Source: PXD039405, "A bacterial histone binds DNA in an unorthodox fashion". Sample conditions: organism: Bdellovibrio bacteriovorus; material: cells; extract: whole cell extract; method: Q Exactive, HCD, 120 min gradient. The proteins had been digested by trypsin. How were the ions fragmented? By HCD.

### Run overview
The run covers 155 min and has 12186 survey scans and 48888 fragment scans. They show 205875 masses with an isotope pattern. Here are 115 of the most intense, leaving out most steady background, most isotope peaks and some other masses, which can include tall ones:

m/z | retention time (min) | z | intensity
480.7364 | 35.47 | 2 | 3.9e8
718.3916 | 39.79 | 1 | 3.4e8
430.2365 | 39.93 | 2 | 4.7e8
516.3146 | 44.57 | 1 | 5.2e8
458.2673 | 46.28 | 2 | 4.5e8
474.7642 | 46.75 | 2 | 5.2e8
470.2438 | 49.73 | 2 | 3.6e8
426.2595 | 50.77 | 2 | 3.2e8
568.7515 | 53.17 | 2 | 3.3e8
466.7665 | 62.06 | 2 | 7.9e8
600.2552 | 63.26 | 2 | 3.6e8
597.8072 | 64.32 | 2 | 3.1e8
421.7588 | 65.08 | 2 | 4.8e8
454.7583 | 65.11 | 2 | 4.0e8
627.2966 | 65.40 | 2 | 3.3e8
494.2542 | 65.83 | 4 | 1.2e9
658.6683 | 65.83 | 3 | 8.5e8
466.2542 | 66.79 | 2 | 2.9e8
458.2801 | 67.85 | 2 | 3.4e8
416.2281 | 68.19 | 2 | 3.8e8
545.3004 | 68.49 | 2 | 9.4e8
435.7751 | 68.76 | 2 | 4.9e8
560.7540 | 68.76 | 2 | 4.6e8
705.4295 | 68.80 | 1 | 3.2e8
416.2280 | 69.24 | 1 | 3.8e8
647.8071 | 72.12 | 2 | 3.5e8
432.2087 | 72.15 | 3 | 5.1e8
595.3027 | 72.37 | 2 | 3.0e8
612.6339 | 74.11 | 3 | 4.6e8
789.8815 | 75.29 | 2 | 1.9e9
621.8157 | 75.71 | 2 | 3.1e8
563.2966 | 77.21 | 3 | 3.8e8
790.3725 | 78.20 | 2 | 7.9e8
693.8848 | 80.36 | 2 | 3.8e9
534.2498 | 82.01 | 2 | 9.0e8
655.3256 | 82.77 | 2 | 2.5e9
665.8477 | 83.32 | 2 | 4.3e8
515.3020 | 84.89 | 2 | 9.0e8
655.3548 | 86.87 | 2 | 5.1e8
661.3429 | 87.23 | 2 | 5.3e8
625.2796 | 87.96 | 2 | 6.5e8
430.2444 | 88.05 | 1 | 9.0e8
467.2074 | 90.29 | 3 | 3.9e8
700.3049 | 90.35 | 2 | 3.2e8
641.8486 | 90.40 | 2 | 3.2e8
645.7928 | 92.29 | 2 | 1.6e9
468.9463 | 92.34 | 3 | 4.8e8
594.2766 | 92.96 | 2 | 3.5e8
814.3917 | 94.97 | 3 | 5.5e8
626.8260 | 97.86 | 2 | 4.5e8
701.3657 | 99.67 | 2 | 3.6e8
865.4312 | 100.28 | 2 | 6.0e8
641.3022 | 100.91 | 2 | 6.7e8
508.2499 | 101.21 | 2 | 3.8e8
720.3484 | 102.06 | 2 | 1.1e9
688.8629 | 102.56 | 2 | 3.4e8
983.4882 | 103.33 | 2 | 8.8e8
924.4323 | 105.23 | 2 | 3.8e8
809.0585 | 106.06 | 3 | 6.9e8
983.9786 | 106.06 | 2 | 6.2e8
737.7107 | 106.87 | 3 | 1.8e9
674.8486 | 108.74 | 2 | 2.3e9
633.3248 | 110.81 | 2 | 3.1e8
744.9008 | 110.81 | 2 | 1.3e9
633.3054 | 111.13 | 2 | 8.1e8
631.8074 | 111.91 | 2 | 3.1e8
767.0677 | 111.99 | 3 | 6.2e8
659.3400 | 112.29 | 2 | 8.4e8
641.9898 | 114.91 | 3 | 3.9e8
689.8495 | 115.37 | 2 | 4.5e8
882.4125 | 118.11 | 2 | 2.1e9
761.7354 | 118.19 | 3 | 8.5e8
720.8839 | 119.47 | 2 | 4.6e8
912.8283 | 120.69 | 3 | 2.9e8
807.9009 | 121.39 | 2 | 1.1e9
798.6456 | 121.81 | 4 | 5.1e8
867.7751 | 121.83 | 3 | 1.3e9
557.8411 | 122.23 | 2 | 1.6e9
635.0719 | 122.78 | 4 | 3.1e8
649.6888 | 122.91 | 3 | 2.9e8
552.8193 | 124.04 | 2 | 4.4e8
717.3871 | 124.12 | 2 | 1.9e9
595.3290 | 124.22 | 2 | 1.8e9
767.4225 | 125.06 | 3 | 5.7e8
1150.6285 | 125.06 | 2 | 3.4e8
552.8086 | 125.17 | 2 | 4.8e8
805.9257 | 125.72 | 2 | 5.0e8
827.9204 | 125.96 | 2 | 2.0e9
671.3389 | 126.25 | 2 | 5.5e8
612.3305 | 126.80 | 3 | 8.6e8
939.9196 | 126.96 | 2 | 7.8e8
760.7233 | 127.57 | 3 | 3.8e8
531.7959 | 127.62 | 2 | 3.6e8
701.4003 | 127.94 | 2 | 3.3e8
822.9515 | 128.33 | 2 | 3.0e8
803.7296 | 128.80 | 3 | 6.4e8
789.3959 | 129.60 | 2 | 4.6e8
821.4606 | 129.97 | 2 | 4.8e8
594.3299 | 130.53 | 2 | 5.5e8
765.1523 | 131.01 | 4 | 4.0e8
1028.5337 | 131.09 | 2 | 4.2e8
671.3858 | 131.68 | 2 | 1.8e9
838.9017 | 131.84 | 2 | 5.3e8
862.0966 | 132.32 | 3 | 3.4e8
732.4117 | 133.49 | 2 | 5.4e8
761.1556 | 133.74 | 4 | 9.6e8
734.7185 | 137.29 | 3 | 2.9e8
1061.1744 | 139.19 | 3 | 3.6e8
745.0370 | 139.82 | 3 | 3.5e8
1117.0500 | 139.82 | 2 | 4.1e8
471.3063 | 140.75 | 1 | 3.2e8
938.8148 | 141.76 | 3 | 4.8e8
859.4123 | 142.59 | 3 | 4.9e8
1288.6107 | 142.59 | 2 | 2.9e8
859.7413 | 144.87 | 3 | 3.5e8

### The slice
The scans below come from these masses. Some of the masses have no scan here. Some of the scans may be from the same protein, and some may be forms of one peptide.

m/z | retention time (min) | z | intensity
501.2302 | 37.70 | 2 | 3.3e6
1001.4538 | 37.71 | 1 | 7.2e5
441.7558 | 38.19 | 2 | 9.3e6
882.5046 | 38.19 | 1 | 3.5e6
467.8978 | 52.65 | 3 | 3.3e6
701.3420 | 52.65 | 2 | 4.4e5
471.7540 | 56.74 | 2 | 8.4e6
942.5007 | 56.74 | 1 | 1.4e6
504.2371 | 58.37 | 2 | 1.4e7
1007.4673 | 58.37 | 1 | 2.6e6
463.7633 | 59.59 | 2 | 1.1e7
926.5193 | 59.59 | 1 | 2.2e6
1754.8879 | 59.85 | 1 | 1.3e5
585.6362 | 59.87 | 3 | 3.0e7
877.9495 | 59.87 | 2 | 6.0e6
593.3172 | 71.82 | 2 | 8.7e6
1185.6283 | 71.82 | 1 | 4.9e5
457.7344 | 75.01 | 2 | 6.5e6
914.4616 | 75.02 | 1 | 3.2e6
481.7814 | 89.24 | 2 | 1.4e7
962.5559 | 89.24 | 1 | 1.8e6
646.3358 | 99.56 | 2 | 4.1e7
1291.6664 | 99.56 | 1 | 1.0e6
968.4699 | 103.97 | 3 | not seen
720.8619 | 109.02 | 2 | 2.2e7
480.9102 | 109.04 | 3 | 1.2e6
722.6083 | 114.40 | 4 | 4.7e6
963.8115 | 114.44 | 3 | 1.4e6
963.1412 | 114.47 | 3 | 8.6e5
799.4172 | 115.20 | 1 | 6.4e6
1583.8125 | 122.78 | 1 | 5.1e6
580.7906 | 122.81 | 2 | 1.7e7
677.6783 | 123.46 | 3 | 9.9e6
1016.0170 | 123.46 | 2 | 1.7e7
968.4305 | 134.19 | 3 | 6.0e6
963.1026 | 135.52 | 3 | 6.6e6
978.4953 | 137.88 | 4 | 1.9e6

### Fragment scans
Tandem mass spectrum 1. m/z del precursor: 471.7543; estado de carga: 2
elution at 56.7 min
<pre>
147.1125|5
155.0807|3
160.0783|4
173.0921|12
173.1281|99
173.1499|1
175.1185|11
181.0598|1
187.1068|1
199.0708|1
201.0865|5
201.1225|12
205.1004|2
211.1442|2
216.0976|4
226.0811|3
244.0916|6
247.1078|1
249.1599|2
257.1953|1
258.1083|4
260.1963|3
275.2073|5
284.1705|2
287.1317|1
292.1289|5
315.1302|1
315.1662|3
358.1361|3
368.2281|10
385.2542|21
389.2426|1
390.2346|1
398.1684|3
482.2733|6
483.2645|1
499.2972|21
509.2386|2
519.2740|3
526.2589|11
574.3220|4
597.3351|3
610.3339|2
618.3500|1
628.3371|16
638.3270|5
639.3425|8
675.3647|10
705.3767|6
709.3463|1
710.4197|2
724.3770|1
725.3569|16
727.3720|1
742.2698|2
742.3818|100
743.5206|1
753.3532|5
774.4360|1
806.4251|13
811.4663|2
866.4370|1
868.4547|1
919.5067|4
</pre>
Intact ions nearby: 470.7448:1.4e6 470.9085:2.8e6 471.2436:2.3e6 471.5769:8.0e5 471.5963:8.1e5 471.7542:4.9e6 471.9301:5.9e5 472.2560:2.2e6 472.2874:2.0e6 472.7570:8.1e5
Best hit: SINENPLR, 99%
Protein: Lysine--tRNA ligase (lysS, Q6MKP9)
Marked peaks: a2 173.1281; y1 175.1185; b2 201.1225; internal PL 211.1442; internal NE-CO 216.0976; internal NE-H2O 226.0811; internal NE 244.0916; b3 315.1662; internal NEN 358.1361; y3-NH3 368.2281; y3 385.2542; y4-NH3 482.2733; y4 499.2972; y5-H2O 610.3339; y5 628.3371; y6-H2O 724.3770; y6-NH3 725.3569; y6 742.3818

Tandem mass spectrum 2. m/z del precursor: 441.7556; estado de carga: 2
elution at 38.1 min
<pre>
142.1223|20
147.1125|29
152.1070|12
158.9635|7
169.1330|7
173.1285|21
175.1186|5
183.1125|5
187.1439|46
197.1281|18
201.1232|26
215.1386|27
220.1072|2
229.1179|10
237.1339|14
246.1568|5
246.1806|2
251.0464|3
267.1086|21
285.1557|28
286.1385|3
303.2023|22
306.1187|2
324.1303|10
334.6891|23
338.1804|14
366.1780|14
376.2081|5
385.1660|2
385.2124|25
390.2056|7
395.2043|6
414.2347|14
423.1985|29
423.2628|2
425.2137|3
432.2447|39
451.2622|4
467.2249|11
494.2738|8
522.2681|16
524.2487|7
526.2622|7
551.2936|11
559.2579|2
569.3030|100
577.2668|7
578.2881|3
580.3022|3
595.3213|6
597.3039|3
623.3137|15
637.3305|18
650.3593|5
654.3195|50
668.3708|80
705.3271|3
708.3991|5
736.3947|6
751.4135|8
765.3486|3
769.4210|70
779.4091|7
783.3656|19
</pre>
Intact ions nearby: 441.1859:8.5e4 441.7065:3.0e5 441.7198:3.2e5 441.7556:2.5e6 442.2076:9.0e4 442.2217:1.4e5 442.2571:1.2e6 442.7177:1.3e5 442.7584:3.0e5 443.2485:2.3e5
Best hit: LTVHEGVK, 99%
Protein: Lysine--tRNA ligase (lysS, Q6MKP9)
Marked peaks: y1 147.1125; internal TV-CO 173.1285; internal TV-H2O 183.1125; a2 187.1439; b2-H2O 197.1281; internal TV 201.1232; b2 215.1386; internal VH 237.1339; y2 246.1806; internal HE 267.1086; y5(2+) 285.1557; internal EGV 286.1385; y3 303.2023; internal HEG-H2O 306.1187; internal HEG 324.1303; y6(2+) 334.6891; internal TVH 338.1804; internal VHE 366.1780; y7-H2O(2+) 376.2081; y7(2+) 385.2124; y4-H2O 414.2347; internal VHEG 423.1985; y4 432.2447; b4 451.2622; internal TVHE 467.2249; y5-H2O 551.2936; y5 569.3030; b5 580.3022; b6 637.3305; y6-H2O 650.3593; y6 668.3708; a7 708.3991; b7 736.3947; y7-H2O 751.4135; y7 769.4210

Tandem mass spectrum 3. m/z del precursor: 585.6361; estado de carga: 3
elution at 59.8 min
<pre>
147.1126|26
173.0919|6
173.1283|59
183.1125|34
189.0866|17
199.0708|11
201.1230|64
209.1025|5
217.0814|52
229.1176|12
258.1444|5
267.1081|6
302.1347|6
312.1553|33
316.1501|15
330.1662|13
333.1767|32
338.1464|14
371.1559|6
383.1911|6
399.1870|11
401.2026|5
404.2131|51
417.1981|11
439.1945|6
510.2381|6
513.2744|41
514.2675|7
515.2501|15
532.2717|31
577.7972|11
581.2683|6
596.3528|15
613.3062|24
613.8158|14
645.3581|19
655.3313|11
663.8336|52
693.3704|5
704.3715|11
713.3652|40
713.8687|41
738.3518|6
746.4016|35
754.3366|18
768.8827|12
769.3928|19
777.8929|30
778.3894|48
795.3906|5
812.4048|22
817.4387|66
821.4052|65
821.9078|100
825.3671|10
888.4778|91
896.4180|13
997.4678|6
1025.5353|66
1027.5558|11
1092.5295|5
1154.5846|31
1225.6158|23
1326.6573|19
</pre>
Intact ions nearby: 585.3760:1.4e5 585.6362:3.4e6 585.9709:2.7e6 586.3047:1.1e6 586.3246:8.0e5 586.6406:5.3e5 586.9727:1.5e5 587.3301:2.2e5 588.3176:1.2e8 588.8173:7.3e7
Best hit: ISEVTAEHAATLQAGEK, 99%
Protein: Lysine--tRNA ligase (lysS, Q6MKP9)
Marked peaks: y1 147.1126; internal TA 173.0919; a2 173.1283; b2-H2O 183.1125; internal SE-CO 189.0866; internal SE-H2O 199.0708; b2 201.1230; internal HA 209.1025; internal SE 217.0814; internal EV 229.1176; y2-H2O 258.1444; internal EH 267.1081; internal TAE 302.1347; b3-H2O 312.1553; y3-NH3 316.1501; b3 330.1662; y3 333.1767; internal AEH 338.1464; internal EVTA 401.2026; y4 404.2131; internal SEVT 417.1981; internal TAEH 439.1945; y10(2+) 513.2744; y5-H2O 514.2675; y5-NH3 515.2501; y5 532.2717; y11(2+) 577.7972; y12(2+) 613.3062; y6 645.3581; y13-NH3(2+) 655.3313; y13(2+) 663.8336; y14-H2O(2+) 704.3715; y14(2+) 713.3652; y14(2+) M+1 713.8687; y7 746.4016; y15-H2O(2+) 768.8827; y15(2+) 777.8929; y15(2+) M+1 778.3894; y16-H2O(2+) 812.4048; y8 817.4387; y16(2+) 821.4052; y16(2+) M+1 821.9078; y9 888.4778; y10 1025.5353; b11-H2O 1092.5295; y11 1154.5846; y12 1225.6158; y13 1326.6573

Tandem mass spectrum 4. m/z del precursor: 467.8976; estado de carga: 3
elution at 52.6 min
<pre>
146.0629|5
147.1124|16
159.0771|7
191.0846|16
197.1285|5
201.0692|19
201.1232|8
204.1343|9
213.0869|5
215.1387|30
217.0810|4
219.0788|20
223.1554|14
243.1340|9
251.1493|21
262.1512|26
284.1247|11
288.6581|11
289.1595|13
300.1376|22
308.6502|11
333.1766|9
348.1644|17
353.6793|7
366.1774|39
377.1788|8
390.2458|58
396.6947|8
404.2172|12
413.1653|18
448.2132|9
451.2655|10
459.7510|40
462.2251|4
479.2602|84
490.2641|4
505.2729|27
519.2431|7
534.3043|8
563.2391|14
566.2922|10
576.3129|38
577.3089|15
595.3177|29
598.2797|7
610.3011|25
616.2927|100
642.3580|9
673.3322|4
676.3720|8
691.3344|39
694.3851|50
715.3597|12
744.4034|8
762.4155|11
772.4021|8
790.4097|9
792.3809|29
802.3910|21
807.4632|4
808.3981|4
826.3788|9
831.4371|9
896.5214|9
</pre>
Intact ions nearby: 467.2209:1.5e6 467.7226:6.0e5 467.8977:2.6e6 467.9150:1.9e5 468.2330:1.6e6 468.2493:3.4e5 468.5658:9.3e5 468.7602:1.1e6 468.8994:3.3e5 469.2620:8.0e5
Best hit: HLDLMTDADSRK, 99%
Protein: Lysine--tRNA ligase (lysS, Q6MKP9)
Marked peaks: y1 147.1124; a2 223.1554; b2 251.1493; y5(2+) 288.6581; b3-H2O 348.1644; b3 366.1774; y3 390.2458; y7(2+) 396.6947; a4 451.2655; b4 479.2602; y4 505.2729; y5 576.3129; b5 610.3011; y6-H2O 673.3322; y6 691.3344; y7 792.3809; b7 826.3788
Likely also present: MSVPDAEGK, 2+, precursor 467.22. Ions: y2 204.1343; b2 219.0788; y3 333.1766; y5 519.2431; y6 616.2927; y7 715.3597; y8 802.3910

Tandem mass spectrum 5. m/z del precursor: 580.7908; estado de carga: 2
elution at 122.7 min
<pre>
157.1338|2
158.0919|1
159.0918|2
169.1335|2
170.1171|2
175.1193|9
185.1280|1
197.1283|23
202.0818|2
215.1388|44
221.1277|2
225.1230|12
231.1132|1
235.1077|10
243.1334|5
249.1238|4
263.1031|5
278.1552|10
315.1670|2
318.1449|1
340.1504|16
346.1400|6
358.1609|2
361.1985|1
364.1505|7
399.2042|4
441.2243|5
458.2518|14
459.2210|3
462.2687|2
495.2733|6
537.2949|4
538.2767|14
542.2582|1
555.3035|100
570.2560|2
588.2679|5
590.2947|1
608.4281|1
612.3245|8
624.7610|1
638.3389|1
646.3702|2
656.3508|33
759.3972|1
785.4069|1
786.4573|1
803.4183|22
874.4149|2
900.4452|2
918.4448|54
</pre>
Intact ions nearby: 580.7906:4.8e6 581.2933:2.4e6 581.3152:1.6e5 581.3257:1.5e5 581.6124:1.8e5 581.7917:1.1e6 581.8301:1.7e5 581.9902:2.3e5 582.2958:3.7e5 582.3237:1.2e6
Best hit: EIDFTPPWR, 99%
Protein: Lysine--tRNA ligase (lysS, Q6MKP9)
Marked peaks: y1-NH3 158.0919; W immonium 159.0918; y1 175.1193; a2 215.1388; internal FT-CO 221.1277; b2-H2O 225.1230; internal FT-H2O 231.1132; internal DF-CO 235.1077; b2 243.1334; internal FT 249.1238; internal DF 263.1031; y4(2+) 278.1552; b3-H2O 340.1504; internal DFT-H2O 346.1400; b3 358.1609; y2 361.1985; internal DFT 364.1505; y3-NH3 441.2243; y3 458.2518; y4-H2O 537.2949; y4-NH3 538.2767; y4 555.3035; b5-H2O 588.2679; y5-H2O 638.3389; y5 656.3508; y6-H2O 785.4069; y6 803.4183; y7 918.4448

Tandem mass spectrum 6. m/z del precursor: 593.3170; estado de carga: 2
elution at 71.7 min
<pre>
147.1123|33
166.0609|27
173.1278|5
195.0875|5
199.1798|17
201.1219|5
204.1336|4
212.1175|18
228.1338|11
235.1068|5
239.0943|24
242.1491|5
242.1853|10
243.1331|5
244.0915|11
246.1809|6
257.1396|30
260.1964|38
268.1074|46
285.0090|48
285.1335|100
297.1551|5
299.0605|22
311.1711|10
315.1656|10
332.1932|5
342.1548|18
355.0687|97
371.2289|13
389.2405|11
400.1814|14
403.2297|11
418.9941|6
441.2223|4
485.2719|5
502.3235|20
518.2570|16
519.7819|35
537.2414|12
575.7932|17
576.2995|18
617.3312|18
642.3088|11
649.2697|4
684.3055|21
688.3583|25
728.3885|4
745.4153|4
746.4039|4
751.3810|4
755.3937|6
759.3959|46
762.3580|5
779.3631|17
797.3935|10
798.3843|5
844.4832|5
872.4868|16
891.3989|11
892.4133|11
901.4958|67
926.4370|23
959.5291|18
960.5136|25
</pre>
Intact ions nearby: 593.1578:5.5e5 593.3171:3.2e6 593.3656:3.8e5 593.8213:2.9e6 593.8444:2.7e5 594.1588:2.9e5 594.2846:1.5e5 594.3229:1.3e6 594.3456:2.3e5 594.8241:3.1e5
Best hit: FHGVQDIEIK, 99%
Protein: Lysine--tRNA ligase (lysS, Q6MKP9)
Marked peaks: y1 147.1123; y2-H2O 242.1853; a2 257.1396; y2 260.1964; b2 285.1335; b3 342.1548; y3-H2O 371.2289; y3 389.2405; internal GVQD 400.1814; b4 441.2223; y4 502.3235; y9(2+) 519.7819; b6 684.3055; y6-NH3 728.3885; y6 745.4153; b7 797.3935; y7 844.4832; y8 901.4958; b8 926.4370

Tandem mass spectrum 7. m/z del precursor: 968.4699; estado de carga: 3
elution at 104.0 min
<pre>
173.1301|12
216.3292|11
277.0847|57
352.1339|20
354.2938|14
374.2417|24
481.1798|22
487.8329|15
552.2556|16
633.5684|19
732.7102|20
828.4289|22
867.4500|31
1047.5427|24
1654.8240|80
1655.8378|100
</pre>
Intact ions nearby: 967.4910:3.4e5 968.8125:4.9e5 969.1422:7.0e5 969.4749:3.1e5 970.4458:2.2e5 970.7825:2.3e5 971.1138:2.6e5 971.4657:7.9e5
Best hit: GFM[Oxidation]EVETPTLQPVYGGAAATPFTTHHK, 60%; alternatively anything else, 40%
Protein: Lysine--tRNA ligase (lysS, Q6MKP9), if the peptide is right
Marked peaks: b3 352.1339; b4 481.1798; y7 867.4500; y20(2+) 1047.5427; y16 1654.8240; y16 M+1 1655.8378

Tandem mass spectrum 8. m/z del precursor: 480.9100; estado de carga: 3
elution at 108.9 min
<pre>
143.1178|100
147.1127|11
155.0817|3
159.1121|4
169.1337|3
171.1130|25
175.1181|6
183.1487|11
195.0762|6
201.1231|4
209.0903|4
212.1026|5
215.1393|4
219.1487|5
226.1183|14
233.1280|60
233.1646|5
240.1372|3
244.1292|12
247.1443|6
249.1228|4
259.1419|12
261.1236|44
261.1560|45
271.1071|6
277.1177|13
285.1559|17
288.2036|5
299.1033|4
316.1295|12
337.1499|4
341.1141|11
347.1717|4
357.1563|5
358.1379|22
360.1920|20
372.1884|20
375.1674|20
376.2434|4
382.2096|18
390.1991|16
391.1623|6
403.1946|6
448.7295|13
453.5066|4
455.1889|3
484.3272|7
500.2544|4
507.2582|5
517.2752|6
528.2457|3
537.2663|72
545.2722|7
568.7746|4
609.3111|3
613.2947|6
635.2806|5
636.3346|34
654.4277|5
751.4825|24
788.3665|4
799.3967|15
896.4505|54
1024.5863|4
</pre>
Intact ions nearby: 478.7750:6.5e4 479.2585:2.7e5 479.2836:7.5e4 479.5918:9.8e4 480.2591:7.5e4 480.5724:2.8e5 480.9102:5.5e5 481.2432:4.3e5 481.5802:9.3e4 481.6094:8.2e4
Best hit: GINPYPYVFENK, 99%
Protein: Lysine--tRNA ligase (lysS, Q6MKP9)
Marked peaks: a2 143.1178; y1 147.1127; b2 171.1130; internal NP 212.1026; internal VF-CO 219.1487; internal PY-CO 233.1280; y2-NH3 244.1292; internal VF 247.1443; internal FE-CO 249.1228; internal PY 261.1236; y2 261.1560; internal FE 277.1177; b3 285.1559; internal PYV 360.1920; y3-H2O 372.1884; internal NPY 375.1674; b4 382.2096; y3 390.1991; internal FEN 391.1623; y7(2+) 448.7295; internal PYVF 507.2582; a5 517.2752; b5-NH3 528.2457; y4 537.2663; b5 545.2722; y5 636.3346; b7-NH3 788.3665; y6 799.3967; y7 896.4505

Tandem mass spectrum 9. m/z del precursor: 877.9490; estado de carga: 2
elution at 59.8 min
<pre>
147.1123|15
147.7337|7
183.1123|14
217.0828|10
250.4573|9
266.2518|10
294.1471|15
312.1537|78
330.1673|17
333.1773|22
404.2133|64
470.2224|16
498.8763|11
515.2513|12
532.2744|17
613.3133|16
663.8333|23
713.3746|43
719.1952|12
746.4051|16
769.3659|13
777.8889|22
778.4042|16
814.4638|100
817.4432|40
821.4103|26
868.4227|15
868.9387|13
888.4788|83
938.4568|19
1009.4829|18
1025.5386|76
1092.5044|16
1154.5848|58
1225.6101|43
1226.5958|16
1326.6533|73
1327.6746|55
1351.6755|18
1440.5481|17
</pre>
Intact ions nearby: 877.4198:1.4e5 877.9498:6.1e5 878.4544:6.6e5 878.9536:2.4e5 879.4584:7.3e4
Same neutral mass as scan 3, at another charge and at about the same time. The peaks in common include that scan's y11, y12, y12(2+), y13, y13(2+), y14(2+), y15(2+) and y16(2+).
Best hit: ISEVTAEHAATLQAGEK, 99%
Protein: Lysine--tRNA ligase (lysS, Q6MKP9)
Marked peaks: y1 147.1123; b2-H2O 183.1123; internal SE 217.0828; b3-H2O 312.1537; b3 330.1673; y3 333.1773; y4 404.2133; y5-NH3 515.2513; y5 532.2744; y12(2+) 613.3133; y13(2+) 663.8333; y14(2+) 713.3746; y7 746.4051; y15-NH3(2+) 769.3659; y15(2+) 777.8889; y8 817.4432; y16(2+) 821.4103; parent-H2O(2+) 868.9387; y9 888.4788; b9 938.4568; b10 1009.4829; y10 1025.5386; y11 1154.5848; y12 1225.6101; y13 1326.6533; b13 1351.6755

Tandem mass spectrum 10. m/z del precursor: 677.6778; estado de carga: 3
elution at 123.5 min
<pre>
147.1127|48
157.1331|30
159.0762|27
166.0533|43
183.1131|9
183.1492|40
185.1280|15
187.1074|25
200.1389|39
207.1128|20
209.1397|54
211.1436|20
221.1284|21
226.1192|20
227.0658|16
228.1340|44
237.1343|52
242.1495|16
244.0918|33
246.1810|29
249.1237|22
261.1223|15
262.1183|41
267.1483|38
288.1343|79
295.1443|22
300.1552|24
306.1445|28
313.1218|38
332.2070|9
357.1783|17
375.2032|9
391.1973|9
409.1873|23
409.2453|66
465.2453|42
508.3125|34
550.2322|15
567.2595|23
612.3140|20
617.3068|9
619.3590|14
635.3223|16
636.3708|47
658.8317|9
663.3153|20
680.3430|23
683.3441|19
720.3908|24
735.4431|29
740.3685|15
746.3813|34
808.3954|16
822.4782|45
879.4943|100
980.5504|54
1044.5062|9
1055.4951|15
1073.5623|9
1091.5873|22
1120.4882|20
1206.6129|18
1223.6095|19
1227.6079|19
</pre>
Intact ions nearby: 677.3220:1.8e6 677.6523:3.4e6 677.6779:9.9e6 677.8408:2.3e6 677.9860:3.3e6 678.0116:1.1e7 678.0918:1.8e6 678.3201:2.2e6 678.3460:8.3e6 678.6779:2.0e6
Best hit: ASFFNLQDQTGSVQVYVK, 99%
Protein: Lysine--tRNA ligase (lysS, Q6MKP9)
Marked peaks: y1 147.1127; b2 159.0762; internal SV 187.1074; internal NL-CO 200.1389; internal NL 228.1340; internal LQ 242.1495; internal QD 244.0918; y2 246.1810; internal FN 262.1183; internal FF-CO 267.1483; b3-H2O 288.1343; internal FF 295.1443; b3 306.1445; internal LQD 357.1783; internal FNL 375.2032; internal QVY 391.1973; internal FFN 409.1873; y3 409.2453; y4 508.3125; b5-NH3 550.2322; b5 567.2595; y11(2+) 612.3140; y5 636.3708; b6-NH3 663.3153; b6 680.3430; y6 735.4431; b7 808.3954; y7 822.4782; y8 879.4943; y9 980.5504; y10-NH3 1091.5873; y11-NH3 1206.6129; y11 1223.6095

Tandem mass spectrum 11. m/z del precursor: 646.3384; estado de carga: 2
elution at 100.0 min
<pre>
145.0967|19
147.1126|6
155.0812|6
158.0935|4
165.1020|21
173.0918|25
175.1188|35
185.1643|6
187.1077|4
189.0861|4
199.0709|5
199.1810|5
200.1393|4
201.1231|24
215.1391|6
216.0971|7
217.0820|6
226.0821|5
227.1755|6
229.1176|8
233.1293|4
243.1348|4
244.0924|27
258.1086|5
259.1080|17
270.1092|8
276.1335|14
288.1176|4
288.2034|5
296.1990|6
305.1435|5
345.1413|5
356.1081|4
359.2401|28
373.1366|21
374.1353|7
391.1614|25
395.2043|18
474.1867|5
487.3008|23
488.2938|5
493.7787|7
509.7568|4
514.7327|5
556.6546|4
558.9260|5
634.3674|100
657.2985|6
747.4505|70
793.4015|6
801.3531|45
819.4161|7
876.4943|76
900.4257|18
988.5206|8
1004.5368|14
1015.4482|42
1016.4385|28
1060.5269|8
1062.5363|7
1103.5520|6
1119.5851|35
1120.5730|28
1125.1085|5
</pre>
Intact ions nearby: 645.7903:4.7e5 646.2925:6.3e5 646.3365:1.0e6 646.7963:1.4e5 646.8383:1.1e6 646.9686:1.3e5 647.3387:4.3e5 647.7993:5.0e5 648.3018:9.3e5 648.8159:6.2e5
Best hit: ATDQEIFQAIR, 99%
Protein: Lysine--tRNA ligase (lysS, Q6MKP9)
Marked peaks: a2 145.0967; b2-H2O 155.0812; y1-NH3 158.0935; b2 173.0918; y1 175.1188; internal TD-CO 189.0861; internal TD-H2O 199.0709; internal EI-CO 215.1391; internal DQ-CO 216.0971; internal TD 217.0820; internal EI 243.1348; internal DQ 244.0924; internal QE 258.1086; b3-H2O 270.1092; internal FQ 276.1335; b3 288.1176; y2 288.2034; internal TDQ 345.1413; y3 359.2401; internal DQE 373.1366; internal TDQE 474.1867; y4 487.3008; y8-H2O(2+) 493.7787; y5 634.3674; y6 747.4505; y7 876.4943; y9 1119.5851

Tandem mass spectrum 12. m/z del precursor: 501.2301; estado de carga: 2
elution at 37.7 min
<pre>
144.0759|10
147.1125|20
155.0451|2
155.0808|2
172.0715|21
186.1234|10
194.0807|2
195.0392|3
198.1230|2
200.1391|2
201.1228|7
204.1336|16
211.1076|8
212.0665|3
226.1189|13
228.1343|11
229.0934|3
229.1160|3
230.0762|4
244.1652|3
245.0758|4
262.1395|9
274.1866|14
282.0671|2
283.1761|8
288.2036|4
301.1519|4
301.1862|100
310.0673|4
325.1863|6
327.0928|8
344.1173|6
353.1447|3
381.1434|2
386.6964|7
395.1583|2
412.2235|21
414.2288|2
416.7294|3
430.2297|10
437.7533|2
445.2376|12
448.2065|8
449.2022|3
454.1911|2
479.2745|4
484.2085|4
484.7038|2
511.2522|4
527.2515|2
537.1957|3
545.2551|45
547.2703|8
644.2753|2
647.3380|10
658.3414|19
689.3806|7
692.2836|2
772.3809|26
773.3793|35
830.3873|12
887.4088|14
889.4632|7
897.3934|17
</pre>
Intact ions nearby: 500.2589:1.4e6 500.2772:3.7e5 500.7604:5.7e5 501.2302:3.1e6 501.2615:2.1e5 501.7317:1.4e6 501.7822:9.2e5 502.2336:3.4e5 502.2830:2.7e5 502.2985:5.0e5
Best hit: NGGDIDEPGK, 99%
Protein: Lysine--tRNA ligase (lysS, Q6MKP9)
Marked peaks: a2 144.0759; y1 147.1125; b2-NH3 155.0451; internal PG 155.0808; b2 172.0715; y2-H2O 186.1234; internal DI-CO 201.1228; y2 204.1336; b3-NH3 212.0665; b3 229.0934; internal DI 229.1160; internal GGD 230.0762; internal DE 245.0758; y3-H2O 283.1761; y3 301.1862; b4-NH3 327.0928; b4 344.1173; y4 430.2297; y5 545.2551; y6 658.3414; y8 830.3873; y9 887.4088
Likely also present: VQPQVADDK, 2+, precursor 500.26. Ions: b2 228.1343; y2 262.1395; b3 325.1863; y4 448.2065; y5 547.2703; y7 772.3809

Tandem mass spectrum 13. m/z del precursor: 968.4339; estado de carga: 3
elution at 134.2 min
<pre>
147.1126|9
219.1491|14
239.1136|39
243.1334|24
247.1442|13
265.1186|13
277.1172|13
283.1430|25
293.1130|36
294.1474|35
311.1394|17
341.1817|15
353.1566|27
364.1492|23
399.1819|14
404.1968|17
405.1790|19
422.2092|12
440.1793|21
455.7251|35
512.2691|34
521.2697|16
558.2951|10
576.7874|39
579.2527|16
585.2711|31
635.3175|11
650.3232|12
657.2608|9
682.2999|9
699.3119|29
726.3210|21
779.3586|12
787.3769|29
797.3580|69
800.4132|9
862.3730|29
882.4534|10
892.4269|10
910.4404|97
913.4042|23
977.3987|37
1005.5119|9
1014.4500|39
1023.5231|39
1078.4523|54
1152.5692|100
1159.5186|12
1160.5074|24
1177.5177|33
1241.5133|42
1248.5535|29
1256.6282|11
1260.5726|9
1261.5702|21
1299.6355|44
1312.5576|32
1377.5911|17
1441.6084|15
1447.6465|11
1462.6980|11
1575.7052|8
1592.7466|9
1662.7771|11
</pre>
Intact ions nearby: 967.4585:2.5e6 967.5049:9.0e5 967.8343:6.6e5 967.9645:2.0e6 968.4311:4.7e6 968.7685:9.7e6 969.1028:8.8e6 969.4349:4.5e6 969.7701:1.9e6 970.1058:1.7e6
Best hit: THNPEFALLEFYEAYTDYNYQM[Oxidation]K, 99%
Protein: Lysine--tRNA ligase (lysS, Q6MKP9)
Marked peaks: y1 147.1126; b2 239.1136; internal LE 243.1334; internal YT 265.1186; internal EF 277.1172; internal FY-CO 283.1430; internal YE 293.1130; y2 294.1474; internal FY 311.1394; b3 353.1566; internal YEA 364.1492; b7(2+) 399.1819; y3-H2O 404.1968; y3-NH3 405.1790; y3 422.2092; internal EFY 440.1793; b8(2+) 455.7251; b9(2+) 512.2691; y4-CH4SO 521.2697; internal PEFAL 558.2951; b10(2+) 576.7874; b5 579.2527; y4 585.2711; y5-CH4SO 635.3175; b11(2+) 650.3232; y5 699.3119; b6 726.3210; b13-H2O(2+) 787.3769; b7 797.3580; y6 862.3730; b8-H2O 892.4269; b8 910.4404; y7-CH4SO 913.4042; y7 977.3987; b9-H2O 1005.5119; y8-CH4SO 1014.4500; b9 1023.5231; y8 1078.4523; b10 1152.5692; y9-CH4SO 1177.5177; y9 1241.5133; y10-CH4SO 1248.5535; b11 1299.6355; y10 1312.5576; y11-CH4SO 1377.5911; b12 1462.6980; b14 1662.7771

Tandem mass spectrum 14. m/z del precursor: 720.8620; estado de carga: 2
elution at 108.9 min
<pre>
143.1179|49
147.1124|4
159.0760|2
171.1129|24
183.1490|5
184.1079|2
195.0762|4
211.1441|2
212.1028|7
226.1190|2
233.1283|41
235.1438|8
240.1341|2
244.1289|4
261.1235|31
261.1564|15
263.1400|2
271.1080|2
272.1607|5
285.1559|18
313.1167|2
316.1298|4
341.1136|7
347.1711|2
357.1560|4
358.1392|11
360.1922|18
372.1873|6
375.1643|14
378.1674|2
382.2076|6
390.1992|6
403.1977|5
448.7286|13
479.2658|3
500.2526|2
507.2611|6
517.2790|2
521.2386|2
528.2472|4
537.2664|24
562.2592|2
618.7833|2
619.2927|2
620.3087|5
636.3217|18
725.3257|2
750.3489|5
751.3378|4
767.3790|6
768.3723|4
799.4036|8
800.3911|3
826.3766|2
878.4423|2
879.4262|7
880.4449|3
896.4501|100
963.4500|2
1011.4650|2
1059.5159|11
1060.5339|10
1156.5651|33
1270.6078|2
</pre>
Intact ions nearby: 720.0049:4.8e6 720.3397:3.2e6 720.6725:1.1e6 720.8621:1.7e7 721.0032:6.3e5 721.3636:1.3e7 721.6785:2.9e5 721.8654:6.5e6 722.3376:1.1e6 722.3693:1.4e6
Same neutral mass as scan 8, in a different charge state and at about the same time. Shared peaks include that scan's b4, y1, y2, y3, y4, y6, y7 and y7(2+).
Best hit: GINPYPYVFENK, 99%
Protein: Lysine--tRNA ligase (lysS, Q6MKP9)
Marked peaks: a2 143.1179; y1 147.1124; b2 171.1129; internal NP-CO 184.1079; internal NP 212.1028; internal PY-CO 233.1283; internal YV-CO 235.1438; y2-NH3 244.1289; internal PY 261.1235; y2 261.1564; internal YV 263.1400; b3 285.1559; internal PYV 360.1922; y3-H2O 372.1873; internal NPY 375.1643; b4 382.2076; y3 390.1992; y7(2+) 448.7286; internal PYVF 507.2611; internal PYPY 521.2386; b5-NH3 528.2472; y4 537.2664; internal PYPYV 620.3087; internal PYVFEN 750.3489; internal PYPYVF 767.3790; y6 799.4036; y7-H2O 878.4423; y7-NH3 879.4262; y7 896.4501; y8 1059.5159; y9 1156.5651; y10 1270.6078
Likely also present: TGIAPLFNEEQMTYHYDK, 3+, precursor 719.67. Ions: b2 159.0760; b3 272.1607; y4 562.2592; y5 725.3257; y6 826.3766

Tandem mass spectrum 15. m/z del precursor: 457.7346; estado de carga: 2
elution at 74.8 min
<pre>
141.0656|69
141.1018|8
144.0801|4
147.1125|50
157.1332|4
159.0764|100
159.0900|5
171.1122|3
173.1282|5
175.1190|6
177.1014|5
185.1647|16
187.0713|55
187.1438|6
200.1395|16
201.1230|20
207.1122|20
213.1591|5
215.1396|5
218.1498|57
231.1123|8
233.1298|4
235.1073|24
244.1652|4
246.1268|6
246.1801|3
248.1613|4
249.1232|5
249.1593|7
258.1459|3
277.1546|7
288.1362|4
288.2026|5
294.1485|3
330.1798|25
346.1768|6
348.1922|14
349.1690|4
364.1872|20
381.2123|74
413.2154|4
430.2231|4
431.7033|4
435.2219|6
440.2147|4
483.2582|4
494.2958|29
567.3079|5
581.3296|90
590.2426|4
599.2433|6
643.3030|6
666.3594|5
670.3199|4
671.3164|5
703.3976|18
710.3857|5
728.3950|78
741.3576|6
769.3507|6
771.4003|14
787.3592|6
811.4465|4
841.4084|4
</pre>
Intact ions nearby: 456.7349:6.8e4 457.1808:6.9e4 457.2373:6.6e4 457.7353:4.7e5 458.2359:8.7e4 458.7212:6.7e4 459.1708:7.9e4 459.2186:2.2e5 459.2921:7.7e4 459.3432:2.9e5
Best hit: GEFSIYAK, 99%
Protein: Lysine--tRNA ligase (lysS, Q6MKP9)
Marked peaks: y1 147.1125; a2 159.0764; b2 187.0713; y2-H2O 200.1395; y2-NH3 201.1230; internal FS-CO 207.1122; y2 218.1498; internal FS 235.1073; internal IY-CO 249.1593; internal IY 277.1546; internal FSI-H2O 330.1798; internal FSI 348.1922; y3-NH3 364.1872; y3 381.2123; internal SIYA 435.2219; y4 494.2958; y5 581.3296; y6-H2O 710.3857; y6 728.3950

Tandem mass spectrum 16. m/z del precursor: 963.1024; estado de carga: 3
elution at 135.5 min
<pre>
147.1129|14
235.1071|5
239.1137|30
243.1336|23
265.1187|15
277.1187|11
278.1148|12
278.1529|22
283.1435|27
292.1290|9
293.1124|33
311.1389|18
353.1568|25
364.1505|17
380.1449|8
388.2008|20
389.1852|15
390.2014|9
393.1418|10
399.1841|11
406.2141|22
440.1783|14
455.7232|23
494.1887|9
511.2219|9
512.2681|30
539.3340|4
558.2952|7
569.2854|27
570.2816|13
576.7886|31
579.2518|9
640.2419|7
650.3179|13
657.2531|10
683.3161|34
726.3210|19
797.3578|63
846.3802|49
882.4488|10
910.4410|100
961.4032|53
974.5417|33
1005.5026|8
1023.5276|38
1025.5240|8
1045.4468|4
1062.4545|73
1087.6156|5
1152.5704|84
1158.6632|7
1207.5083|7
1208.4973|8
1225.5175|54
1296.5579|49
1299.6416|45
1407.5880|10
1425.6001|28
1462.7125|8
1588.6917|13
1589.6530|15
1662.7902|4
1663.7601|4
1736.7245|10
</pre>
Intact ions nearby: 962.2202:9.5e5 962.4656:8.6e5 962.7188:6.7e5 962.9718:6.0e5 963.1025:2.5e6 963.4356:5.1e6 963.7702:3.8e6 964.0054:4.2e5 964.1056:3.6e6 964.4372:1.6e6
Relative to scan 13, the neutral mass is about 15.99 Da lighter. Shared peaks include scan 13's b9(2+), b10, b10(2+), b11, b11(2+), b12, b14 and y1. Moved by the same mass: that scan's y2 to 278.1529, y3 to 406.2141, y5 to 683.3161, y6 to 846.3802, y7 to 961.4032.
Best hit: THNPEFALLEFYEAYTDYNYQMK, 99%
Protein: Lysine--tRNA ligase (lysS, Q6MKP9)
Marked peaks: y1 147.1129; internal AY 235.1071; b2 239.1137; internal LE 243.1336; internal YT 265.1187; internal EF 277.1187; internal YN 278.1148; y2 278.1529; internal FY-CO 283.1435; internal YQ 292.1290; internal YE 293.1124; internal FY 311.1389; b3 353.1568; internal YEA 364.1505; internal YTD 380.1449; y3-H2O 388.2008; y3-NH3 389.1852; internal LEF 390.2014; internal DYN 393.1418; b7(2+) 399.1841; y3 406.2141; internal EFY 440.1783; b8(2+) 455.7232; internal TDYN 494.1887; internal FYEA 511.2219; b9(2+) 512.2681; internal PEFAL 558.2952; b10(2+) 576.7886; b5 579.2518; b11(2+) 650.3179; y5 683.3161; b6 726.3210; b7 797.3578; y6 846.3802; a8 882.4488; b8 910.4410; y7 961.4032; b9-H2O 1005.5026; b9 1023.5276; y8 1062.4545; b10 1152.5704; y9-H2O 1207.5083; y9-NH3 1208.4973; y9 1225.5175; y10 1296.5579; b11 1299.6416; y11-H2O 1407.5880; y11 1425.6001; b12 1462.7125; b14 1662.7902

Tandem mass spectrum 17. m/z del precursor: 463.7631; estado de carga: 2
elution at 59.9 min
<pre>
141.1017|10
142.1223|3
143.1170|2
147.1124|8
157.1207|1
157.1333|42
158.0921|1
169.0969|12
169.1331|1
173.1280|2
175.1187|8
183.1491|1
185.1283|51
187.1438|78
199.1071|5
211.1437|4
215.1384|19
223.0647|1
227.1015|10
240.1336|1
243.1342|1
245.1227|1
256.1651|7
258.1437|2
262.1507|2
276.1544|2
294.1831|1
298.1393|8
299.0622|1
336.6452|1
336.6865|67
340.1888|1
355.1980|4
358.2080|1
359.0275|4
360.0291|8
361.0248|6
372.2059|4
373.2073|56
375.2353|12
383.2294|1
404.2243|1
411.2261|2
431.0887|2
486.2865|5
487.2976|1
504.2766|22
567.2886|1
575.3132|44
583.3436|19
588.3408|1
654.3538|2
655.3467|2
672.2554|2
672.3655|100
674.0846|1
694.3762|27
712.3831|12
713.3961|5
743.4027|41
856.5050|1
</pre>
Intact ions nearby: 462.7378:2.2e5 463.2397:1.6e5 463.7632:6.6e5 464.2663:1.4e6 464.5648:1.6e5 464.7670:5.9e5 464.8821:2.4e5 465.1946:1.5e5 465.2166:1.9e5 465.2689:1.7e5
Best hit: TIEPLPEK, 99%
Protein: Lysine--tRNA ligase (lysS, Q6MKP9)
Marked peaks: y1 147.1124; a2 187.1438; b2 215.1384; y2-H2O 258.1437; y2 276.1544; y3-H2O 355.1980; y3 373.2073; y4 486.2865; y5 583.3436; y6-H2O 694.3762; y6 712.3831

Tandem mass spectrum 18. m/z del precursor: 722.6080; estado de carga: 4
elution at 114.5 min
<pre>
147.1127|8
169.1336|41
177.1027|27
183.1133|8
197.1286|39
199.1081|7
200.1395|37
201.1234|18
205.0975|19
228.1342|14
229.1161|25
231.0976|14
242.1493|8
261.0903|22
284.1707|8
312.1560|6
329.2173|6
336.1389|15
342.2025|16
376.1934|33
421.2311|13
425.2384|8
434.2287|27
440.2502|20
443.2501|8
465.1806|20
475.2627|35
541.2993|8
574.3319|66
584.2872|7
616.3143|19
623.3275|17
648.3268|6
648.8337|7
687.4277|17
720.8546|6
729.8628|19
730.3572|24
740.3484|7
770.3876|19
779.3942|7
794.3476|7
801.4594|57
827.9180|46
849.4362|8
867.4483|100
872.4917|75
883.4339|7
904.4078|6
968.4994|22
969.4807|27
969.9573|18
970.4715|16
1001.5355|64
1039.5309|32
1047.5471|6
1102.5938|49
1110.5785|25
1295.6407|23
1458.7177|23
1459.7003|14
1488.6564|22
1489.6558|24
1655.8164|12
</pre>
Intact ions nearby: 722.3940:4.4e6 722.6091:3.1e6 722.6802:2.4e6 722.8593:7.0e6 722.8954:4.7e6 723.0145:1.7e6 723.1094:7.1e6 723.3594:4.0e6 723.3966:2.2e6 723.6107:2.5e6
Best hit: GFMEVETPTLQPVYGGAAATPFTTHHK, 99%
Protein: Lysine--tRNA ligase (lysS, Q6MKP9)
Marked peaks: y1 147.1127; a2 177.1027; b2 205.0975; y2 284.1707; b3 336.1389; y3 421.2311; y7(2+) 434.2287; internal PTLQ 440.2502; b4 465.1806; internal PFTTH 584.2872; y5 623.3275; y13(2+) 648.3268; y13(2+) M+1 648.8337; y14-H2O(2+) 720.8546; y14(2+) 729.8628; y6 770.3876; y15(2+) 779.3942; b7 794.3476; y16(2+) 827.9180; y7-H2O 849.4362; y7 867.4483; y17-NH3(2+) 883.4339; y8 968.4994; y9 1039.5309; y20(2+) 1047.5471; y10 1110.5785; y13 1295.6407; y14 1458.7177
Likely also present: LDLTEANIVVSGGR, 2+, precursor 722.39. Ions: b3 342.2025; y4 376.1934; b4 443.2501; y5 475.2627; y6 574.3319; y8 801.4594; y9 872.4917; y10 1001.5355; y11 1102.5938

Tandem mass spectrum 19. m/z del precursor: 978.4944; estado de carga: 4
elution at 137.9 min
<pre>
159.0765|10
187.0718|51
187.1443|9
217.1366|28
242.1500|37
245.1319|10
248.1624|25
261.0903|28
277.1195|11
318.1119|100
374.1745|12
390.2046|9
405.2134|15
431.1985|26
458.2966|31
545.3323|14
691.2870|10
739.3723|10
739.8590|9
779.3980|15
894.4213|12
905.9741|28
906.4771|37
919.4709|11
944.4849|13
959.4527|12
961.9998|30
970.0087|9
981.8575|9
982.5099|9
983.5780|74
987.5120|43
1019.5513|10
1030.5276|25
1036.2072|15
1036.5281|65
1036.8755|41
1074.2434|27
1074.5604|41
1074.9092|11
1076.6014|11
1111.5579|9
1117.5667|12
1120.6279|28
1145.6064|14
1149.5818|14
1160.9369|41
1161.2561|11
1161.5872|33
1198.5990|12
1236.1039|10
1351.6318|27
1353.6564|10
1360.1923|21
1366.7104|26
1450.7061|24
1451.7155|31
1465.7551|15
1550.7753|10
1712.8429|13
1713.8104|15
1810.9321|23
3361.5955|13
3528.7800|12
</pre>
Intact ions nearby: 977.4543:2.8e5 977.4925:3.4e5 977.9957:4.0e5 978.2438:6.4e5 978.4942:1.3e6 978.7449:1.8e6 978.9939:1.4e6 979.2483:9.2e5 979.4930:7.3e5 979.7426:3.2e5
Best hit: GEMIMELFELTAEQHLVQPTFVMDHPVEISPLTK as its M+1 isotope, 98%
Protein: Lysine--tRNA ligase (lysS, Q6MKP9)
Marked peaks: a2 159.0765; b2 187.0718; y2 248.1624; b3 318.1119; internal EMI 374.1745; internal ELF 390.2046; b4 431.1985; y4 458.2966; y5 545.3323; b6 691.2870; y16(2+) 905.9741; y24(3+) 906.4771; y17(2+) 970.0087; y9 983.5780; y18(2+) 1019.5513; y27(3+) 1036.2072; y10 1120.6279; b20(2+) 1149.5818; y12 1366.7104; y13 1465.7551; y16 1810.9321

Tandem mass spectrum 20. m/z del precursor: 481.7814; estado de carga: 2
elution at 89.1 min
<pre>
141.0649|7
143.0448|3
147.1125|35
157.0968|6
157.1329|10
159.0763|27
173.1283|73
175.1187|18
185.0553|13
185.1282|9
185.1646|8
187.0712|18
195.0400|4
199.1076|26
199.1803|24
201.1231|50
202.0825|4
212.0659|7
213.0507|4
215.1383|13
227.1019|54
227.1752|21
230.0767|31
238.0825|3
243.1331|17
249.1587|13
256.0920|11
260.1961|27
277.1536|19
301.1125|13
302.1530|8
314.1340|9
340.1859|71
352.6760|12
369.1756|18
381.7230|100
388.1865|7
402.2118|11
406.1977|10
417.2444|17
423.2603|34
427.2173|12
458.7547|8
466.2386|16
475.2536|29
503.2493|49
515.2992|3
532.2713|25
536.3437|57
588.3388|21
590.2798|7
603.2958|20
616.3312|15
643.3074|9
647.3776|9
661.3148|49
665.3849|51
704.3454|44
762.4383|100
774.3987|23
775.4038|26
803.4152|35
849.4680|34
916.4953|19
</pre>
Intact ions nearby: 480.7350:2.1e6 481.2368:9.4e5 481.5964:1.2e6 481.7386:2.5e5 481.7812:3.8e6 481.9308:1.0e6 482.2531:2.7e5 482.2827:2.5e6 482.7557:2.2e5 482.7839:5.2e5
Best hit: ISPELYLK, 99%
Protein: Lysine--tRNA ligase (lysS, Q6MKP9)
Marked peaks: y1 147.1125; a2 173.1283; b2 201.1231; y2 260.1961; internal SPE 314.1340; internal PEL 340.1859; y6(2+) 381.7230; internal ELY-H2O 388.1865; internal ELY 406.1977; y3 423.2603; b4 427.2173; internal PELY 503.2493; y4 536.3437; internal PELYL 616.3312; y5-H2O 647.3776; y5 665.3849; y6 762.4383; y7 849.4680
Likely also present: DALEDLER, 2+, precursor 480.73. Ions: y1 175.1187; b2 187.0712; y3 417.2444; y4 532.2713; y5 661.3148; y6 774.3987

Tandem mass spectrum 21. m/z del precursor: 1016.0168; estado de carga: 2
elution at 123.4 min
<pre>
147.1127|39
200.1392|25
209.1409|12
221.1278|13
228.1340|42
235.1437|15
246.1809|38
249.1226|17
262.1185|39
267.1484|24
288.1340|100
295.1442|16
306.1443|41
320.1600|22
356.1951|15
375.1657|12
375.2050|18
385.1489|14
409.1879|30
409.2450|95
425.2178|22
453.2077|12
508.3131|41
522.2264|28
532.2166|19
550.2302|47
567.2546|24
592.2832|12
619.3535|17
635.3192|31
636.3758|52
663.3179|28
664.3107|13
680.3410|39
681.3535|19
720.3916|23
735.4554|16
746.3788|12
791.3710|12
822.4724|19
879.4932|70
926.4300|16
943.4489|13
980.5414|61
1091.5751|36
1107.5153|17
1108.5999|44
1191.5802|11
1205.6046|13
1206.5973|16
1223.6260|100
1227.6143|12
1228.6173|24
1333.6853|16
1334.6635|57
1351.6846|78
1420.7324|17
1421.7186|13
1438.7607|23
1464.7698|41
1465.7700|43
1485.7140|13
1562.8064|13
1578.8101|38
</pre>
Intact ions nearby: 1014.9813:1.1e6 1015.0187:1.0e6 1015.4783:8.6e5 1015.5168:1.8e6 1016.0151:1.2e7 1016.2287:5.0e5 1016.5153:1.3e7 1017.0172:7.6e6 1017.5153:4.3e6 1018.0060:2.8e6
The same neutral mass as scan 10, at another charge and at about the same time. Shared peaks include scan 10's y2, y3, y4, y5, y7, y8, y9 and y11.
Best hit: ASFFNLQDQTGSVQVYVK, 99%
Protein: Lysine--tRNA ligase (lysS, Q6MKP9)
Marked peaks: y1 147.1127; internal NL-CO 200.1392; internal NL 228.1340; y2 246.1809; internal FN 262.1185; internal FF-CO 267.1484; b3-H2O 288.1340; internal FF 295.1442; b3 306.1443; internal NLQ 356.1951; internal FNL 375.2050; internal FFN 409.1879; y3 409.2450; y4 508.3131; b5-NH3 550.2302; b5 567.2546; y5 636.3758; b6-NH3 663.3179; b6 680.3410; b7-NH3 791.3710; y7 822.4724; y8 879.4932; y9 980.5414; y10-NH3 1091.5751; y10 1108.5999; y11-H2O 1205.6046; y11-NH3 1206.5973; y11 1223.6260; y12-H2O 1333.6853; y12-NH3 1334.6635; y12 1351.6846; y13 1464.7698; y13 M+1 1465.7700; y14 1578.8101

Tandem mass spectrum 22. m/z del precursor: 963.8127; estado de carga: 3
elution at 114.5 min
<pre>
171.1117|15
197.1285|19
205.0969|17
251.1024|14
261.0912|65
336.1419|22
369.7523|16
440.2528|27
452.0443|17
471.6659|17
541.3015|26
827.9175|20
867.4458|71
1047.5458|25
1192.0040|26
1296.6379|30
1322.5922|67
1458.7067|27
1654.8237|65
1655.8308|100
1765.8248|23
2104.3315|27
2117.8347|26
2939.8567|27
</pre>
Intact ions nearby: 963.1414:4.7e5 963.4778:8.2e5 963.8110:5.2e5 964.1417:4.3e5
Best hit: GFMEVETPTLQPVYGGAAATPFTTHHK as its M+2 isotope, 60%; alternatively anything else, 40%
Protein: Lysine--tRNA ligase (lysS, Q6MKP9), if the peptide is right
Marked peaks: b2 205.0969; b3 336.1419; internal PTLQ 440.2528; y16(2+) 827.9175; y7 867.4458; y20(2+) 1047.5458; y14 1458.7067; y16 1654.8237; y16 M+1 1655.8308

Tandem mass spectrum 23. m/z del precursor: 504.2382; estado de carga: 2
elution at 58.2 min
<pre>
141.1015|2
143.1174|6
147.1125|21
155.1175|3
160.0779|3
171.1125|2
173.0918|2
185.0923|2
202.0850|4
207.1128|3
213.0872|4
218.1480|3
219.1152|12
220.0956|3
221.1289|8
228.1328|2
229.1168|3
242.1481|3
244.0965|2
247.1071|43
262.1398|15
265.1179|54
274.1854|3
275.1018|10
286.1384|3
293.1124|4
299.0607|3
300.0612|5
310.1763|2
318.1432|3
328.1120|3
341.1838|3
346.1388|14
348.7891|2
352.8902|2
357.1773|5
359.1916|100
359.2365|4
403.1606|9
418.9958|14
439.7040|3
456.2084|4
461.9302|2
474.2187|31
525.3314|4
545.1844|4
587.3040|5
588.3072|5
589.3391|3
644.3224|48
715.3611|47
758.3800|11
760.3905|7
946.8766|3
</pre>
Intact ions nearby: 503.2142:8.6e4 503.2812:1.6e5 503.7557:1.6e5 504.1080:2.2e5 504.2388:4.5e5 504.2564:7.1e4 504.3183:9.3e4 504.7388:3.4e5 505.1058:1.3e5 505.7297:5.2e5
Best hit: EYAGIDPDK, 99%
Protein: Lysine--tRNA ligase (lysS, Q6MKP9)
Marked peaks: internal GI-CO 143.1174; y1 147.1125; internal GI 171.1125; internal DP-CO 185.0923; internal DP 213.0872; internal ID 229.1168; internal AGI 242.1481; y2 262.1398; a2 265.1179; b2-H2O 275.1018; internal GID 286.1384; b2 293.1124; internal DPD 328.1120; y3-H2O 341.1838; b3-H2O 346.1388; internal AGID 357.1773; y3 359.1916; b4-H2O 403.1606; y4-H2O 456.2084; y4 474.2187; y5 587.3040; y6 644.3224; y7 715.3611

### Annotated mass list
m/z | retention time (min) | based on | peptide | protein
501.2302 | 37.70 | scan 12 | NGGDIDEPGK | lysS
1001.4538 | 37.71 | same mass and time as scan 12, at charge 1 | NGGDIDEPGK | lysS
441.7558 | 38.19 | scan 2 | LTVHEGVK | lysS
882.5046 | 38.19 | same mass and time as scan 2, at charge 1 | LTVHEGVK | lysS
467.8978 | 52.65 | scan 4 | HLDLMTDADSRK | lysS
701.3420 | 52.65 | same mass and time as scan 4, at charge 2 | HLDLMTDADSRK | lysS
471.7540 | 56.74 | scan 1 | SINENPLR | lysS
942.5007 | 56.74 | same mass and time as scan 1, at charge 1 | SINENPLR | lysS
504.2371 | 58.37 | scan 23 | EYAGIDPDK | lysS
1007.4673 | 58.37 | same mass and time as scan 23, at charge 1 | EYAGIDPDK | lysS
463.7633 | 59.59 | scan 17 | TIEPLPEK | lysS
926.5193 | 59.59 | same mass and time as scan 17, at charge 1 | TIEPLPEK | lysS
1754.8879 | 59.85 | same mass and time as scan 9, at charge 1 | ISEVTAEHAATLQAGEK | lysS
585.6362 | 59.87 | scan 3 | ISEVTAEHAATLQAGEK | lysS
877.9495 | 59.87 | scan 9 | ISEVTAEHAATLQAGEK | lysS
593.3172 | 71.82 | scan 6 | FHGVQDIEIK | lysS
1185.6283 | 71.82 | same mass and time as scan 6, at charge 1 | FHGVQDIEIK | lysS
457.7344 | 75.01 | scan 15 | GEFSIYAK | lysS
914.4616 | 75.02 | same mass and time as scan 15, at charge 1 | GEFSIYAK | lysS
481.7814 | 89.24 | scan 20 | ISPELYLK | lysS
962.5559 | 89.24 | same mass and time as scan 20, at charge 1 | ISPELYLK | lysS
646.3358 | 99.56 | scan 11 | ATDQEIFQAIR | lysS
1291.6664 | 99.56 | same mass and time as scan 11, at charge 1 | ATDQEIFQAIR | lysS
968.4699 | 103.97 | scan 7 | GFM[Oxidation]EVETPTLQPVYGGAAATPFTTHHK (uncertain) | lysS, if the peptide is right
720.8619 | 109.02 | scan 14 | GINPYPYVFENK | lysS
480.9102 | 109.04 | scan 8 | GINPYPYVFENK | lysS
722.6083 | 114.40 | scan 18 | GFMEVETPTLQPVYGGAAATPFTTHHK | lysS
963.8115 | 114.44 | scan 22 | GFMEVETPTLQPVYGGAAATPFTTHHK as its M+2 isotope (uncertain) | lysS, if the peptide is right
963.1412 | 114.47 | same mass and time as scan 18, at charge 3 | GFMEVETPTLQPVYGGAAATPFTTHHK | lysS
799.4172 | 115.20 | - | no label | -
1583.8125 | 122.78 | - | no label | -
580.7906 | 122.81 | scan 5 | EIDFTPPWR | lysS
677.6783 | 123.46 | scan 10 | ASFFNLQDQTGSVQVYVK | lysS
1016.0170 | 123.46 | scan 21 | ASFFNLQDQTGSVQVYVK | lysS
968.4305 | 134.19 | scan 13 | THNPEFALLEFYEAYTDYNYQM[Oxidation]K | lysS
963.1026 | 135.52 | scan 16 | THNPEFALLEFYEAYTDYNYQMK | lysS
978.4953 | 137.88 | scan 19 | GEMIMELFELTAEQHLVQPTFVMDHPVEISPLTK as its M+1 isotope | lysS

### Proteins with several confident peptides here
- Scans 1, 2, 3, 4, 5, 6, 8, 9, 10, 11, 12, 13, 14, 15, 16, 17, 18, 19, 20, 21 and 23: 17 peptides of Lysine--tRNA ligase (lysS, Q6MKP9). These scans cover residues 14-21, 35-46, 49-65, 86-103, 136-143, 151-168, 173-184, 204-230, 240-247, 272-294, 319-327, 329-356, 358-367 and 369-402 of its 504 residues. Scans 7 and 22 may belong here too.